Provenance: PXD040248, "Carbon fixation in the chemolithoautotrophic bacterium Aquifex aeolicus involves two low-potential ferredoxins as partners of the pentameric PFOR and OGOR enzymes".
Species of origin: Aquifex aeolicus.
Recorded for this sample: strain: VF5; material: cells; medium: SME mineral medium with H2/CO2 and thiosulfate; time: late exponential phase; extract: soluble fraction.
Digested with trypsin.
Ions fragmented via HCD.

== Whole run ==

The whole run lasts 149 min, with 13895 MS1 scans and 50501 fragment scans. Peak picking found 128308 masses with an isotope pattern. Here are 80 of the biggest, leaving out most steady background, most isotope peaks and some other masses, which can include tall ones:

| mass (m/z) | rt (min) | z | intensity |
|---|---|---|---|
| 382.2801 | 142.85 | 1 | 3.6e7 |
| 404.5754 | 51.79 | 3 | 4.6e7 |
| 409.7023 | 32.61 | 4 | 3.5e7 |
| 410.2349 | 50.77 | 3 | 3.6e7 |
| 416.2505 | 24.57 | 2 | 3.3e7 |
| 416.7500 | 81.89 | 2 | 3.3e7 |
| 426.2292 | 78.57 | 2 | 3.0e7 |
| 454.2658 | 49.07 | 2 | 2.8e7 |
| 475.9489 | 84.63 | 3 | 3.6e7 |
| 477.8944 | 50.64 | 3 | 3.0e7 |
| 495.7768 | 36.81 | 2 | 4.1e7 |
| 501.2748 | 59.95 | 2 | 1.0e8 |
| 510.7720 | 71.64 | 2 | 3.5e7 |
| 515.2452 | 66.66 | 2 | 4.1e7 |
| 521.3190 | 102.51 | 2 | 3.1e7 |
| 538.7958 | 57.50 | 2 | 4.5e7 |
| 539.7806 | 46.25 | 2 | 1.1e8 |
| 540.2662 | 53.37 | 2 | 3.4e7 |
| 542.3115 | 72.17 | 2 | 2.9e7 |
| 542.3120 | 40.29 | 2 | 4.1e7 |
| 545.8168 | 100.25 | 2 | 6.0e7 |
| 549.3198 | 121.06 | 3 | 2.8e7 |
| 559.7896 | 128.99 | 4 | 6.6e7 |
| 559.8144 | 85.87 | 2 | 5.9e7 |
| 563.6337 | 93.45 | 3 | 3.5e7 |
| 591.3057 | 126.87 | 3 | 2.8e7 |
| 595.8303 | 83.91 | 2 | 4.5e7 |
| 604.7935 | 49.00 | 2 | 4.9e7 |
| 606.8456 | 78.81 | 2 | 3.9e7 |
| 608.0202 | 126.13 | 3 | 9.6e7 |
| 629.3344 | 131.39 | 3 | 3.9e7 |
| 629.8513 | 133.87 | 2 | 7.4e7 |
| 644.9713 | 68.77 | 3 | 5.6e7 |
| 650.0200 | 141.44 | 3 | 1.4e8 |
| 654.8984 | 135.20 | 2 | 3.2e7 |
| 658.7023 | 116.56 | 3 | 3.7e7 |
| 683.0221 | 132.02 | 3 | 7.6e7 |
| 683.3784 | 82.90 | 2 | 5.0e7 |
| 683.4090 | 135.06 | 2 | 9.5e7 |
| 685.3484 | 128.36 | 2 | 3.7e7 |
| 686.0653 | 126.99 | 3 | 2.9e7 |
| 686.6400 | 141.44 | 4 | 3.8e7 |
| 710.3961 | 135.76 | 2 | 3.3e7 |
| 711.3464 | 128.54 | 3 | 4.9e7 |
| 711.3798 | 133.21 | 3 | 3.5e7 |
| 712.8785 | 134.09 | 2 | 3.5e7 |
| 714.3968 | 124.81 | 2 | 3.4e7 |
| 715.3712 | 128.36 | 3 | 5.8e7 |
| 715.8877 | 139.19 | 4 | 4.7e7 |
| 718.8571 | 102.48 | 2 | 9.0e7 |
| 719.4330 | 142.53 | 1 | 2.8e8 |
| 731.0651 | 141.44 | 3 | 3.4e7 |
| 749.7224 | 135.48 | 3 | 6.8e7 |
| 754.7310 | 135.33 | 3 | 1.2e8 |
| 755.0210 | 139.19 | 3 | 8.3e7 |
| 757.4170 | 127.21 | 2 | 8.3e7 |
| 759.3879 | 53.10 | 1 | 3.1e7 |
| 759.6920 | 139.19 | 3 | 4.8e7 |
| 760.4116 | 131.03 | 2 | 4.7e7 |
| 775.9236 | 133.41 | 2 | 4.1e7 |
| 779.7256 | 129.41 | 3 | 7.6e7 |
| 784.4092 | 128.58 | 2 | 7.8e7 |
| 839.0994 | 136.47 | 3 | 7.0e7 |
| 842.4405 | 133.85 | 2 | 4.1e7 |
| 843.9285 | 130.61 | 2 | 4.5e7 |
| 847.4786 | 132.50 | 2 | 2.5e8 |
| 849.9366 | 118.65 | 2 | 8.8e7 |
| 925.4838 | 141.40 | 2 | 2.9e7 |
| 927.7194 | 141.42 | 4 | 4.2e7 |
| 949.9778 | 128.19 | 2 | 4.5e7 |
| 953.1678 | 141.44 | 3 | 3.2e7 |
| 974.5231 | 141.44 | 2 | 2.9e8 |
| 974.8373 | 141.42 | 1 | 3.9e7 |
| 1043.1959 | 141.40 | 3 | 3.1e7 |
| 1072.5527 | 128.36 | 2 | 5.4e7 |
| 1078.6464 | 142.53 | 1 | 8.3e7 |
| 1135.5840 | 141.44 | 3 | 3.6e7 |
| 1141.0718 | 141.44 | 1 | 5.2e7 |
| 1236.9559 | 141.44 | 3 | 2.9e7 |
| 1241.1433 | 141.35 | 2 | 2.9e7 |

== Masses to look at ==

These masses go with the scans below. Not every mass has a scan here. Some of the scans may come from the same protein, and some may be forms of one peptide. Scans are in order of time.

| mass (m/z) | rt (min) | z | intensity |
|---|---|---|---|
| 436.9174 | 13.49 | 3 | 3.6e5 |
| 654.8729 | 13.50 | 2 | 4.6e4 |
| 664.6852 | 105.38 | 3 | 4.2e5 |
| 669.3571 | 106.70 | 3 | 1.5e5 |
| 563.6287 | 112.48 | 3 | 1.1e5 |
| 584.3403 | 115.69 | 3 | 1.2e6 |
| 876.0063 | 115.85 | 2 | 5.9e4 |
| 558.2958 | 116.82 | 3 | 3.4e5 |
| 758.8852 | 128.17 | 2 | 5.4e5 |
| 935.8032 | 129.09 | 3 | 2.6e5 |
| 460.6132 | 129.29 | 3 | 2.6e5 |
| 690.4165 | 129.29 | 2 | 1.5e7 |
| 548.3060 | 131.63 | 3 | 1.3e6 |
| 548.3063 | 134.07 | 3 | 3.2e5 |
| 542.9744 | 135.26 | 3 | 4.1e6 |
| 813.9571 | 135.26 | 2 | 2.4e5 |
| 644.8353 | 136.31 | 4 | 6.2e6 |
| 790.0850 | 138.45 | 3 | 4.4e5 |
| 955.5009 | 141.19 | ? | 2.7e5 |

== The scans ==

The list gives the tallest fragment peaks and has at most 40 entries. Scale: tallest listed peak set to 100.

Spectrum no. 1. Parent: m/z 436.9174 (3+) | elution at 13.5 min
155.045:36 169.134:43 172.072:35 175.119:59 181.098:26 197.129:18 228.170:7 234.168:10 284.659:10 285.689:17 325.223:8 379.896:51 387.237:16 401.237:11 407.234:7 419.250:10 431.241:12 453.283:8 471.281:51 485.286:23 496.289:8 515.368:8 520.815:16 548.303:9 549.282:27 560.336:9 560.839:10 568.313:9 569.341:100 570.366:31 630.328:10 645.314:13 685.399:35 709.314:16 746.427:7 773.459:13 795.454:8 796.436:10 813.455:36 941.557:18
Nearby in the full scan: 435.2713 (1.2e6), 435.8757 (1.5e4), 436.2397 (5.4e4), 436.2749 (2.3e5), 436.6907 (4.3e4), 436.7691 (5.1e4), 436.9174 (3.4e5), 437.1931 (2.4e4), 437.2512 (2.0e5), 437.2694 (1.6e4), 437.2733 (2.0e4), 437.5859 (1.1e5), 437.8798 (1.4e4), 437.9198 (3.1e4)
Fragment ions: 569.341: y10^2+ | 379.896: y10^3+ | 471.281: y8^2+ | 169.134: internal PV-CO | 813.455: y7 | 155.045: b2-NH3 | 172.072: b2 | 685.399: y6 | 570.366: y5 | 941.557: y8 | 197.129: internal PV | 285.689: y5^2+ | 520.815: y9^2+ | 431.241: p-NH3^3+ | 796.436: y7-NH3 | 568.313: internal PVKQN[Deamidated] | 453.283: internal PVKQ | 496.289: b5 | 325.223: internal PVK | 228.170: internal VK | 407.234: y7^2+
Peptide call: GNPVKQN[Deamidated]GRPLK - near certain, 99%
Protein: DNA-directed RNA polymerase subunit beta' (rpoC, O67763)

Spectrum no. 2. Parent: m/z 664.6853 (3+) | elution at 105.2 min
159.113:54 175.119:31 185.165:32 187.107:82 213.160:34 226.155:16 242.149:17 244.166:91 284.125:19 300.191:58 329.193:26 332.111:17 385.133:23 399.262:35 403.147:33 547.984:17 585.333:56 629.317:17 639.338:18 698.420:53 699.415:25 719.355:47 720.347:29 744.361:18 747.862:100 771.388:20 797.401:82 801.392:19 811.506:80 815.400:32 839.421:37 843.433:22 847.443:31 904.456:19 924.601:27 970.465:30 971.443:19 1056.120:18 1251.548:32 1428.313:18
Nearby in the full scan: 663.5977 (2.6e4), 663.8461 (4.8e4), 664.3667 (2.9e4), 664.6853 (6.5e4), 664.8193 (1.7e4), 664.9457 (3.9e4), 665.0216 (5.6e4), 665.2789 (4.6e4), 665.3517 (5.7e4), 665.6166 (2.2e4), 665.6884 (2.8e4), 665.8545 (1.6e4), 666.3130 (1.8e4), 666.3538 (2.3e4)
Fragment ions: 747.862: y13^2+ | 244.166: y2 | 187.107: b2 | 797.401: y14^2+ | 300.191: b3 | 159.113: a2 | 719.355: y12^2+ | 839.421: y7 | 399.262: b4 | 213.160: internal VI | 185.165: internal VI-CO | 970.465: y8 | 284.125: internal GPE | 242.149: internal LQ | 226.155: y2-H2O
Peptide call: SVIVVGPELQMHQC[Carbamidomethyl]GLPK - very likely, 90%
Protein: DNA-directed RNA polymerase subunit beta' (rpoC, O67763)
Apparently also in the isolation window: ESDAILLGAVGGPK [z=2] - 332.111: b3 | 403.147: b4 | 585.333: y7 | 629.317: b6 | 698.420: y8 | 811.506: y9

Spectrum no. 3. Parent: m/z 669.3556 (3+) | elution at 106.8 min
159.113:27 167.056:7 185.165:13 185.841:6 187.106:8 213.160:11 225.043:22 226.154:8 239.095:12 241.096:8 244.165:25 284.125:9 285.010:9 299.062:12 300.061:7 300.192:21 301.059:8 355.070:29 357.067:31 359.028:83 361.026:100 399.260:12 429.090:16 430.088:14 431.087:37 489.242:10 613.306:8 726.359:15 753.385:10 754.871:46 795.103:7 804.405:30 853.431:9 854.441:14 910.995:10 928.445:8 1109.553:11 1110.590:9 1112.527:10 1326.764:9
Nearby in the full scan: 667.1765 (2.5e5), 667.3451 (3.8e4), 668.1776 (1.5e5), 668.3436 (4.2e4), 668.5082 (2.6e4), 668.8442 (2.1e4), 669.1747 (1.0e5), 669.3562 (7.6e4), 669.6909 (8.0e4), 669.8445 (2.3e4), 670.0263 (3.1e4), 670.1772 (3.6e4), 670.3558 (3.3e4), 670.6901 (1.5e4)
Against scan 2, this peptide measures about 14.01 Da heavier. The peaks in common include that scan's b2, b3, b4 and y2. Shifted by that mass, divided by the ion's charge: that scan's y7 to 853.431, y12^2+ to 726.359, y13^2+ to 754.871, y14^2+ to 804.405.
Fragment ions: 754.871: y13^2+ | 804.405: y14^2+ | 159.113: a2 | 244.165: y2 | 300.192: b3 | 726.359: y12^2+ | 399.260: b4 | 1112.527: y9 | 284.125: internal GPE | 853.431: y7 | 613.306: y10^2+ | 226.154: y2-H2O | 187.106: b2
Peptide call: SVIVVGPELQMHQC[Propionamide]GLPK - likely, 70%
Protein: DNA-directed RNA polymerase subunit beta' (rpoC, O67763), if the peptide is right

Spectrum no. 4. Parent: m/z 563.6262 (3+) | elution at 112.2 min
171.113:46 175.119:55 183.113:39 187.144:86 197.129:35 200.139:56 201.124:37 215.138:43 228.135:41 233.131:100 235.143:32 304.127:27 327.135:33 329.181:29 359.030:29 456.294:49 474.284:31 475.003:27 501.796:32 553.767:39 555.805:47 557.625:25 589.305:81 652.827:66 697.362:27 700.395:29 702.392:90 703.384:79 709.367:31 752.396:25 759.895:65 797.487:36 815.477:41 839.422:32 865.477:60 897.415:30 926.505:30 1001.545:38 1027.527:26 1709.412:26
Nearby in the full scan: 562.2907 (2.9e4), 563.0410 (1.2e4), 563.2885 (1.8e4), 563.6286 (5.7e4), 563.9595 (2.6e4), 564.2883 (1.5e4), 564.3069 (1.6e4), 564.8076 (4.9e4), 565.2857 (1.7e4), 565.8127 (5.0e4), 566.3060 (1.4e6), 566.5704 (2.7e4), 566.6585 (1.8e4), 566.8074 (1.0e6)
Fragment ions: 233.131: a2 | 702.392: y6 | 589.305: y5 | 175.119: y1 | 815.477: y7 | 1001.545: y9 | 197.129: b2-CH4SO | 474.284: y4 | 557.625: p-H2O^3+
Peptide call: M[Oxidation]LQEAVDALIDNGKR - very likely, 90%
Protein: DNA-directed RNA polymerase subunit beta' (rpoC, O67763)

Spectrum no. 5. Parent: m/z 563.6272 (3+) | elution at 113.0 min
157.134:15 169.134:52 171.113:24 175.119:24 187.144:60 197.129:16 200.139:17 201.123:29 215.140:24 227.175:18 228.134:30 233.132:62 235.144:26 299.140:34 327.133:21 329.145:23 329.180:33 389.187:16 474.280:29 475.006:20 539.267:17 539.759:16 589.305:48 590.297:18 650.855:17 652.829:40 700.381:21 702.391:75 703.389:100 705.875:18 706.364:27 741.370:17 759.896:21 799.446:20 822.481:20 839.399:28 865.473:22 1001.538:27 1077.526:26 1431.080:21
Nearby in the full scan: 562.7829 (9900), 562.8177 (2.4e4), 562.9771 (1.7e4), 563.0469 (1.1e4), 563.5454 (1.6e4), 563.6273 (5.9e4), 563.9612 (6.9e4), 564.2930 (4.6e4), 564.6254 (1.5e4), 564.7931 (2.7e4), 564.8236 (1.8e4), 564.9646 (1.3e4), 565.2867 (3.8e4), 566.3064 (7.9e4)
The same precursor as scan 4. Recurring here: that scan's y1, y4, y5, y6 and y9.
Fragment ions: 702.391: y6 | 233.132: a2 | 589.305: y5 | 474.280: y4 | 1001.538: y9 | 706.364: y13-NH3^2+ | 175.119: y1 | 329.145: internal QEA | 705.875: y13-H2O^2+ | 650.855: y12^2+ | 197.129: b2-CH4SO | 389.187: b3
Peptide call: M[Oxidation]LQEAVDALIDNGKR - very likely, 90%
Protein: DNA-directed RNA polymerase subunit beta' (rpoC, O67763)

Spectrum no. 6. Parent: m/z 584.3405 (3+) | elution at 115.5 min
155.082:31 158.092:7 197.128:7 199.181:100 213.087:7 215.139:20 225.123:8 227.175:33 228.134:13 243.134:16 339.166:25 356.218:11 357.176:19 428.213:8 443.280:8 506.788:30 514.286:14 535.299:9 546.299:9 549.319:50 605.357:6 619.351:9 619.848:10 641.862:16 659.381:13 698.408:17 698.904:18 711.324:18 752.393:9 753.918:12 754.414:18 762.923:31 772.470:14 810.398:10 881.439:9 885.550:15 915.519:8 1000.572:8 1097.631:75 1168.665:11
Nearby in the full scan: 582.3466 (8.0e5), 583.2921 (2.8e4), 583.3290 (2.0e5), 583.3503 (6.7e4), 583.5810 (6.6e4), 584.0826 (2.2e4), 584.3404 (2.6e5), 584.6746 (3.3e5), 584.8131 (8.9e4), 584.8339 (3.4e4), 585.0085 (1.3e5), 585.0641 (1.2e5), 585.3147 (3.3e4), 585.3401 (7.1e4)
Fragment ions: 199.181: a2 | 1097.631: y9 | 549.319: y9^2+ | 227.175: b2 | 762.923: y13^2+ | 339.166: internal ELN-H2O | 215.139: internal IE-CO | 357.176: internal ELN | 698.904: y12^2+ M+1 | 754.414: y13-NH3^2+ | 698.408: y12^2+ | 641.862: y11^2+ | 243.134: internal IE | 885.550: y7 | 772.470: y6 | 228.134: internal LN | 659.381: y5 | 753.918: y13-H2O^2+ | 356.218: b3 | 1168.665: y10 | 546.299: y4 | 443.280: y7^2+ | 1000.572: y8 | 225.123: internal IE-H2O | 428.213: internal ELNA | 213.087: internal PD
Peptide call: LIELNAPDIIIRNEK - near certain, 99%
Protein: DNA-directed RNA polymerase subunit beta' (rpoC, O67763)

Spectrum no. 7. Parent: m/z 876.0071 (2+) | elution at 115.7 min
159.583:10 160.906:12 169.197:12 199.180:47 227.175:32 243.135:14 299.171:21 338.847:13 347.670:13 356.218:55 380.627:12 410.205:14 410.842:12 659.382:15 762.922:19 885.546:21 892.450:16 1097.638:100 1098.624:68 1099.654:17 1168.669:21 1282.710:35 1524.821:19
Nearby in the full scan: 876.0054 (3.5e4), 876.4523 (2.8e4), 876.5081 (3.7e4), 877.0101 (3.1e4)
Same neutral mass as scan 6, at another charge and at about the same time. Recurring here: scan 6's b2, b3, y5, y7, y9, y10 and y13^2+.
Fragment ions: 1097.638: y9 | 356.218: b3 | 199.180: a2 | 1282.710: y11 | 227.175: b2 | 1168.669: y10 | 885.546: y7 | 299.171: internal LNA | 1524.821: y13 | 762.922: y13^2+ | 659.382: y5 | 243.135: internal IE
Peptide call: LIELNAPDIIIRNEK - near certain, 99%
Protein: DNA-directed RNA polymerase subunit beta' (rpoC, O67763)

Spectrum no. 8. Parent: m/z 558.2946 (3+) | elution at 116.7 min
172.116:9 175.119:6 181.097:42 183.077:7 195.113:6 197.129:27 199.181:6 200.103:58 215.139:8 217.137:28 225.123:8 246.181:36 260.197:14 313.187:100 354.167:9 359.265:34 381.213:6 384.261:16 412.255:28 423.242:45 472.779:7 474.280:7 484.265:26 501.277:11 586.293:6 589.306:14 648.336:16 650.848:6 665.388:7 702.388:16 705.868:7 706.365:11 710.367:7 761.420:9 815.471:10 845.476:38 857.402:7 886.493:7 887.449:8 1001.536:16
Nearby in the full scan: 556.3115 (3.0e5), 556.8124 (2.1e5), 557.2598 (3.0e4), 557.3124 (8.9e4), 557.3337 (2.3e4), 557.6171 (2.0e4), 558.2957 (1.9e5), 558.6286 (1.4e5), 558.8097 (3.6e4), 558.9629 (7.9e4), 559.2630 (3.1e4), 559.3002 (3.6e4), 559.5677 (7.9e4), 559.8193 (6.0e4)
Compared with scan 4, this peptide measures about 15.99 Da lighter. The peaks in common include scan 4's y1, y4, y5, y6, y7 and y9.
Fragment ions: 217.137: a2 | 1001.536: y9 | 702.388: y6 | 589.306: y5 | 706.365: y13-NH3^2+ | 501.277: y9^2+ | 815.471: y7 | 886.493: y8 | 705.868: y13-H2O^2+ | 474.280: y4 | 175.119: y1 | 650.848: y12^2+
Peptide call: MLQEAVDALIDNGKR - near certain, 99%
Protein: DNA-directed RNA polymerase subunit beta' (rpoC, O67763)

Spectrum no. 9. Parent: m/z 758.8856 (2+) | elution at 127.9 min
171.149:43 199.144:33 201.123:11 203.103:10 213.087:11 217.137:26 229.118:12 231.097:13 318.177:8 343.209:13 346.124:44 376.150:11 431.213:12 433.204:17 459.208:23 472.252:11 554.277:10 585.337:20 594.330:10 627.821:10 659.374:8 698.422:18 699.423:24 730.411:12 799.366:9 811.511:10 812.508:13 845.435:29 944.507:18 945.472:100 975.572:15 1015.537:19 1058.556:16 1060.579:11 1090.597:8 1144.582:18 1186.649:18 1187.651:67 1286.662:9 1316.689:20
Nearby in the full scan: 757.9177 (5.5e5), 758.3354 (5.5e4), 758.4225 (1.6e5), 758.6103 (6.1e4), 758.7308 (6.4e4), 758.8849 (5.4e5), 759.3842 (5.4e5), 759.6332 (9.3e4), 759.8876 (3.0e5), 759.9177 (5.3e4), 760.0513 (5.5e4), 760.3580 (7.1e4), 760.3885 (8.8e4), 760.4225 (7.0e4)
Relative to scan 8, this peptide measures about 156.11 Da lighter. Moved by the same mass: scan 8's y4 to 318.177 (y3 here), y5 to 433.204 (y4 here), y7 to 659.374 (y6 here), y9 to 845.435 (y8 here).
Fragment ions: 845.435: y8 | 217.137: a2 | 1015.537: y10 | 944.507: y9 | 1144.582: y11 | 433.204: y4 | 730.411: y7 | 627.821: y12-H2O^2+ | 659.374: y6 | 318.177: y3
Peptide call: MLQEAVDALIDNGK - near certain, 99%
Protein: DNA-directed RNA polymerase subunit beta' (rpoC, O67763)
Apparently also in the isolation window: VVEPDYLLLEAPR [z=2] - 199.144: b2 | 343.209: y3 | 472.252: y4 | 585.337: y5 | 698.422: y6 | 1186.649: y10

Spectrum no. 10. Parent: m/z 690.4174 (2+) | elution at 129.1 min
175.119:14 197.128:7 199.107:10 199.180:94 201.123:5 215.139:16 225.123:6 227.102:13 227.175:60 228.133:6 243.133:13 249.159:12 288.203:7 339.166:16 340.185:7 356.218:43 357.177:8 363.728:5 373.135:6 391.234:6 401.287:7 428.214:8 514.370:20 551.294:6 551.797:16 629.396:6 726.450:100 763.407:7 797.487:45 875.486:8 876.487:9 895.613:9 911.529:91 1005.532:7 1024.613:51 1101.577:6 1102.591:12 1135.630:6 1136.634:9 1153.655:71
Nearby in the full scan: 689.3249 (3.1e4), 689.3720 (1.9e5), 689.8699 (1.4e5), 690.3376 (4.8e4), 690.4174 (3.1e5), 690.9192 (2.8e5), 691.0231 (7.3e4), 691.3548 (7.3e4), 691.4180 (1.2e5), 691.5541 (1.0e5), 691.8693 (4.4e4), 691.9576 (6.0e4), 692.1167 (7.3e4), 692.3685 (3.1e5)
Relative to scan 7, the neutral mass is about 371.18 Da lighter. Recurring here: that scan's b2 and b3. Moved by the same mass: scan 7's y5 to 288.203 (y2 here), y7 to 514.370 (y4 here), y9 to 726.450 (y6 here), y10 to 797.487 (y7 here), y11 to 911.529 (y8 here).
Fragment ions: 726.450: y6 | 199.180: a2 | 911.529: y8 | 1153.655: y10 | 227.175: b2 | 1024.613: y9 | 797.487: y7 | 356.218: b3 | 514.370: y4 | 339.166: internal ELN-H2O | 215.139: internal IE-CO | 175.119: y1 | 243.133: internal IE | 1136.634: y10-NH3 | 428.214: internal ELNA | 357.177: internal ELN | 288.203: y2 | 401.287: y3 | 225.123: internal IE-H2O | 228.133: internal LN | 629.396: y5 | 363.728: y6^2+
Peptide call: LIELNAPDIIIR - near certain, 99%
Protein: DNA-directed RNA polymerase subunit beta' (rpoC, O67763)

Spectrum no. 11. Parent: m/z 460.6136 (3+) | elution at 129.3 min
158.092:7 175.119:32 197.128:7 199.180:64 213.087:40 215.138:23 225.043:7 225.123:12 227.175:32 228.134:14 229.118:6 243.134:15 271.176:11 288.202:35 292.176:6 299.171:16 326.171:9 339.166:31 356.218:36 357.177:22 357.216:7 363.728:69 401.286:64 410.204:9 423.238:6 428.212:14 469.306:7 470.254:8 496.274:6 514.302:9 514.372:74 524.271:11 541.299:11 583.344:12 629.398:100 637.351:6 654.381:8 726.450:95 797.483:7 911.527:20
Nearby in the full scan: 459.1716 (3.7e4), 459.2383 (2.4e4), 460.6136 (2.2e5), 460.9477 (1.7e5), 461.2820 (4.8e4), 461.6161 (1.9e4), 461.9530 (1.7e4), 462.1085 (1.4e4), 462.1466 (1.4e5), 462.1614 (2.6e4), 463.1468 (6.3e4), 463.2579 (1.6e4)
The same neutral mass as scan 10, at another charge and at about the same time. The peaks in common include that scan's y2, y3, y4, y5, y6, y6^2+, y7 and y8.
Fragment ions: 629.398: y5 | 726.450: y6 | 514.372: y4 | 363.728: y6^2+ | 199.180: a2 | 401.286: y3 | 213.087: internal PD | 356.218: b3 | 288.202: y2 | 175.119: y1 | 227.175: b2 | 339.166: internal ELN-H2O | 215.138: internal IE-CO | 357.177: internal ELN | 911.527: y8 | 299.171: internal LNA | 243.134: internal IE | 428.212: internal ELNA | 228.134: internal LN | 583.344: b5 | 225.123: internal IE-H2O | 271.176: y2-NH3 | 326.171: internal PDI | 654.381: b6 | 158.092: y1-NH3 | 469.306: b4 | 797.483: y7 | 637.351: b6-NH3 | 229.118: internal DI
Peptide call: LIELNAPDIIIR - near certain, 99%
Protein: DNA-directed RNA polymerase subunit beta' (rpoC, O67763)

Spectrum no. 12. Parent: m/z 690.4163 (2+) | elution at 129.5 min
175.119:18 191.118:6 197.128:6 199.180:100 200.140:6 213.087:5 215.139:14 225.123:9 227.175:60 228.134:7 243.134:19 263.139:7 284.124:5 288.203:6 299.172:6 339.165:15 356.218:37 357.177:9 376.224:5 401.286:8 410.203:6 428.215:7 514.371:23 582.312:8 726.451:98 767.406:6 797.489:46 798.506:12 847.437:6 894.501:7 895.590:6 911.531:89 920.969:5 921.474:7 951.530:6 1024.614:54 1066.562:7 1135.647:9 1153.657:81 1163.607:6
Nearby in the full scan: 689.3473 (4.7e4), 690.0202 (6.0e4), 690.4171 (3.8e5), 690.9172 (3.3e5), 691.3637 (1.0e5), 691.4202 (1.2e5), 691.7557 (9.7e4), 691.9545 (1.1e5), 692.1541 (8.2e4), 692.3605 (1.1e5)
The same neutral mass as scan 11, in a different charge state and at about the same time. The peaks in common include scan 11's b3, y1, y2, y3, y4, y6, y7 and y8.
Fragment ions: 199.180: a2 | 726.451: y6 | 911.531: y8 | 1153.657: y10 | 227.175: b2 | 1024.614: y9 | 797.489: y7 | 356.218: b3 | 514.371: y4 | 243.134: internal IE | 175.119: y1 | 339.165: internal ELN-H2O | 215.139: internal IE-CO | 1135.647: y10-H2O | 225.123: internal IE-H2O | 357.177: internal ELN | 401.286: y3 | 228.134: internal LN | 894.501: y8-NH3 | 428.215: internal ELNA | 200.140: internal LN-CO | 288.203: y2 | 299.172: internal LNA | 213.087: internal PD | 284.124: internal APD
Peptide call: LIELNAPDIIIR - near certain, 99%
Protein: DNA-directed RNA polymerase subunit beta' (rpoC, O67763)

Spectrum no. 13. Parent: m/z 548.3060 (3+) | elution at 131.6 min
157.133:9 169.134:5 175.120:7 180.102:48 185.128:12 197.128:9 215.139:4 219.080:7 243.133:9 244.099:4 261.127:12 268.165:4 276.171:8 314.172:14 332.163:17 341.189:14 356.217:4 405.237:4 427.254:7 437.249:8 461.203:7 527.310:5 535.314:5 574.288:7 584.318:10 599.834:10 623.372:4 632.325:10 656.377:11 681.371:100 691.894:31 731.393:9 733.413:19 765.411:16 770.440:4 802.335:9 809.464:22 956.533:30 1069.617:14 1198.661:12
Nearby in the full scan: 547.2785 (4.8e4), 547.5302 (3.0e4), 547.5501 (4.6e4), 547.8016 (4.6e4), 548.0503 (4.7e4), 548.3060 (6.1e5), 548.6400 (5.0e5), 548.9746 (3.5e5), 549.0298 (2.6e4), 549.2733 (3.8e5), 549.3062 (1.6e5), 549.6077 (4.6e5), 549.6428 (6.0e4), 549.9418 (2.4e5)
Fragment ions: 681.371: y5 | 691.894: y11^2+ | 956.533: y7 | 809.464: y6 | 733.413: y12-CH4SO^2+ | 332.163: b3 | 765.411: y12^2+ | 341.189: y5^2+ | 1069.617: y8 | 314.172: internal ALE | 1198.661: y9 | 185.128: internal AL | 261.127: b2 | 656.377: y10^2+ | 599.834: y9^2+ | 584.318: y4 | 157.133: internal AL-CO | 243.133: internal LE | 197.128: b2-CH4SO | 437.249: y3 | 276.171: internal FK | 175.120: y1 | 461.203: internal M[Oxidation]ALE | 427.254: internal ALEL | 574.288: b5 | 219.080: internal M[Oxidation]A | 535.314: y8^2+ | 215.139: internal LE-CO | 405.237: y6^2+ | 770.440: b7-CH4SO | 623.372: b6-CH4SO | 268.165: b3-CH4SO | 356.217: internal LEL
Peptide call: IM[Oxidation]ALELFKPFVYR - near certain, 99%
Protein: DNA-directed RNA polymerase subunit beta' (rpoC, O67763)

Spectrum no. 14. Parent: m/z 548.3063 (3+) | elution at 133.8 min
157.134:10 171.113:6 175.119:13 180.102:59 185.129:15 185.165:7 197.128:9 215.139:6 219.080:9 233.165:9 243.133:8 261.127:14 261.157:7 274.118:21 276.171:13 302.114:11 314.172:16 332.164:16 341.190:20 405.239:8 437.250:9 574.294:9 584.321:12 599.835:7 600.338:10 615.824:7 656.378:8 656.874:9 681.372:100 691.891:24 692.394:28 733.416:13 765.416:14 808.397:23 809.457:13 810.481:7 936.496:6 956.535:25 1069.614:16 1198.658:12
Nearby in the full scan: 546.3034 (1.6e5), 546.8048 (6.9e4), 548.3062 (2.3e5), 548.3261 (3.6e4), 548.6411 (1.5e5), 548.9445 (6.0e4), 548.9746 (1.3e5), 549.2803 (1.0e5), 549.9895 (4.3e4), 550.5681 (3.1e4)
The same precursor as scan 13, but 2 min later. The peaks in common include that scan's y6^2+, y7, y8, y9, y9^2+, y10^2+, y11^2+ and y12^2+.
Fragment ions: 681.372: y5 | 692.394: y11^2+ M+1 | 956.535: y7 | 691.891: y11^2+ | 341.190: y5^2+ | 1069.614: y8 | 332.164: b3 | 314.172: internal ALE | 185.129: internal AL | 765.416: y12^2+ | 261.127: b2 | 733.416: y12-CH4SO^2+ | 276.171: internal FK | 175.119: y1 | 1198.658: y9 | 584.321: y4 | 157.134: internal AL-CO | 574.294: b5 | 197.128: b2-CH4SO | 656.874: y10^2+ M+1 | 437.250: y3 | 219.080: internal M[Oxidation]A | 656.378: y10^2+ | 243.133: internal LE | 405.239: y6^2+ | 599.835: y9^2+ | 215.139: internal LE-CO
Peptide call: IM[Oxidation]ALELFKPFVYR - near certain, 99%
Protein: DNA-directed RNA polymerase subunit beta' (rpoC, O67763)

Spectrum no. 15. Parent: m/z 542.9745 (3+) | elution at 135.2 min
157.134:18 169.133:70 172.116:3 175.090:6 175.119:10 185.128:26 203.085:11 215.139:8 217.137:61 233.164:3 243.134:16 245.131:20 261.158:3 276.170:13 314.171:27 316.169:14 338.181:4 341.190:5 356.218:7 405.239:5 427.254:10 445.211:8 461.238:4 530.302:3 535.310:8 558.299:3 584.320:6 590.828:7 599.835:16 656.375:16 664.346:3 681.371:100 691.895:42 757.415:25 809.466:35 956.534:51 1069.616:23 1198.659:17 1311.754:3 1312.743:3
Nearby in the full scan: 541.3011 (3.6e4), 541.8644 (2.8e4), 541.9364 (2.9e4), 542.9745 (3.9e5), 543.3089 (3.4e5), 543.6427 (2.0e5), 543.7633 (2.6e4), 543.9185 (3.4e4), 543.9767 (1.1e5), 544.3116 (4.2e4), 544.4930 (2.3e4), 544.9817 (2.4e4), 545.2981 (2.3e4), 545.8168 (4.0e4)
Compared with scan 13, this peptide measures about 15.99 Da lighter. Shared peaks include scan 13's y6^2+, y7, y8, y8^2+, y9, y9^2+, y10^2+ and y11^2+. Moved by the same mass, divided by the ion's charge: that scan's b2 to 245.131, b3 to 316.169, b5 to 558.299, y12^2+ to 757.415.
Fragment ions: 681.371: y5 | 217.137: a2 | 956.534: y7 | 691.895: y11^2+ | 809.466: y6 | 314.171: internal ALE | 185.128: internal AL | 757.415: y12^2+ | 1069.616: y8 | 245.131: b2 | 157.134: internal AL-CO | 1198.659: y9 | 656.375: y10^2+ | 243.134: internal LE | 599.835: y9^2+ | 316.169: b3 | 276.170: internal FK | 203.085: internal MA | 175.119: y1 | 427.254: internal ALEL | 535.310: y8^2+ | 445.211: internal MALE | 215.139: internal LE-CO | 590.828: y9-H2O^2+ | 356.218: internal LEL | 175.090: internal MA-CO | 584.320: y4 | 405.239: y6^2+ | 341.190: y5^2+ | 338.181: y2 | 664.346: y5-NH3 | 558.299: b5 | 233.164: internal LF-CO | 261.158: internal LF | 530.302: a5 | 1311.754: y10
Peptide call: IMALELFKPFVYR - near certain, 99%
Protein: DNA-directed RNA polymerase subunit beta' (rpoC, O67763)

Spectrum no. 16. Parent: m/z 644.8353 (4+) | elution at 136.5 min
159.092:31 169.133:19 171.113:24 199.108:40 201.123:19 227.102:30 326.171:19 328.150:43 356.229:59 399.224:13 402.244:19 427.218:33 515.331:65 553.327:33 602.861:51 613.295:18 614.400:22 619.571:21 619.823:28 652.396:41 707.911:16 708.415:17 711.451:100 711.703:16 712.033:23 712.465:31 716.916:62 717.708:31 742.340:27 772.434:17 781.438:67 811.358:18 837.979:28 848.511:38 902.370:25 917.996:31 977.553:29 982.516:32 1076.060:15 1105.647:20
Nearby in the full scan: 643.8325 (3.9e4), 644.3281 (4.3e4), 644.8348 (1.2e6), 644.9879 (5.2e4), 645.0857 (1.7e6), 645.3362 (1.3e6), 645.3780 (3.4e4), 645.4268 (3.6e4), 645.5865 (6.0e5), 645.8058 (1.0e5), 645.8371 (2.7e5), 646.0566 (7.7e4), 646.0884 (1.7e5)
Fragment ions: 711.451: y6 | 781.438: y13^2+ | 515.331: y4 | 716.916: y12^2+ | 356.229: y6^2+ | 602.861: y10^2+ | 328.150: b3 | 652.396: y11^2+ | 199.108: b2 | 848.511: y7 | 427.218: b4 | 553.327: y9^2+ | 982.516: y16^2+ | 917.996: y15^2+ | 159.092: imm W | 227.102: internal PE | 977.553: y8 | 619.823: y20^4+ M+1 | 837.979: y14^2+ | 742.340: b6 | 902.370: b7 | 171.113: a2 | 614.400: y5 | 619.571: y20^4+ | 1105.647: y9 | 326.171: internal PEV | 402.244: y3 | 613.295: b5 | 708.415: y12-H2O^2+ M+1 | 772.434: y13-H2O^2+ | 707.911: y12-H2O^2+ | 399.224: a4
Peptide call: TPEVWEC[Carbamidomethyl]LEEVVKEHPVLLNR - near certain, 98%
Protein: DNA-directed RNA polymerase subunit beta' (rpoC, O67763)

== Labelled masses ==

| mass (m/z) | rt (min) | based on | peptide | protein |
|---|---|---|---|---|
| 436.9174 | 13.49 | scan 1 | GNPVKQN[Deamidated]GRPLK | rpoC |
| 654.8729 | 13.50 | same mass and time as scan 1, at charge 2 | GNPVKQN[Deamidated]GRPLK | rpoC |
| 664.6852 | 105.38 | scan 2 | SVIVVGPELQMHQC[Carbamidomethyl]GLPK | rpoC |
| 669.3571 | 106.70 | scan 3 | SVIVVGPELQMHQC[Propionamide]GLPK (uncertain) | rpoC, if the peptide is right |
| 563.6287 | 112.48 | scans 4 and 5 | M[Oxidation]LQEAVDALIDNGKR | rpoC |
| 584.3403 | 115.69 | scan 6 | LIELNAPDIIIRNEK | rpoC |
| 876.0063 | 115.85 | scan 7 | LIELNAPDIIIRNEK | rpoC |
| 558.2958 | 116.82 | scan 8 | MLQEAVDALIDNGKR | rpoC |
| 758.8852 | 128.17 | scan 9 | MLQEAVDALIDNGK | rpoC |
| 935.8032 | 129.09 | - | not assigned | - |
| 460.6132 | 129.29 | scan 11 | LIELNAPDIIIR | rpoC |
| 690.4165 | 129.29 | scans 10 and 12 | LIELNAPDIIIR | rpoC |
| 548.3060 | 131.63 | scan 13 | IM[Oxidation]ALELFKPFVYR | rpoC |
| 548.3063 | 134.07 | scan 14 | IM[Oxidation]ALELFKPFVYR | rpoC |
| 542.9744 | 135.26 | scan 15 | IMALELFKPFVYR | rpoC |
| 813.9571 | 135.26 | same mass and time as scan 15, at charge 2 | IMALELFKPFVYR | rpoC |
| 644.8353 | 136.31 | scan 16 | TPEVWEC[Carbamidomethyl]LEEVVKEHPVLLNR | rpoC |
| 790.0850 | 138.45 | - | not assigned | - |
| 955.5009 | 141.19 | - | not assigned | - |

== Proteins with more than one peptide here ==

- Scans 1, 2, 4, 5, 6, 7, 8, 9, 10, 11, 12, 13, 14, 15 and 16: 8 peptides of DNA-directed RNA polymerase subunit beta' (rpoC, O67763). These scans cover residues 413-427, 429-455, 483-513 and 535-555 of its 1574 residues. Scan 3 may belong here too.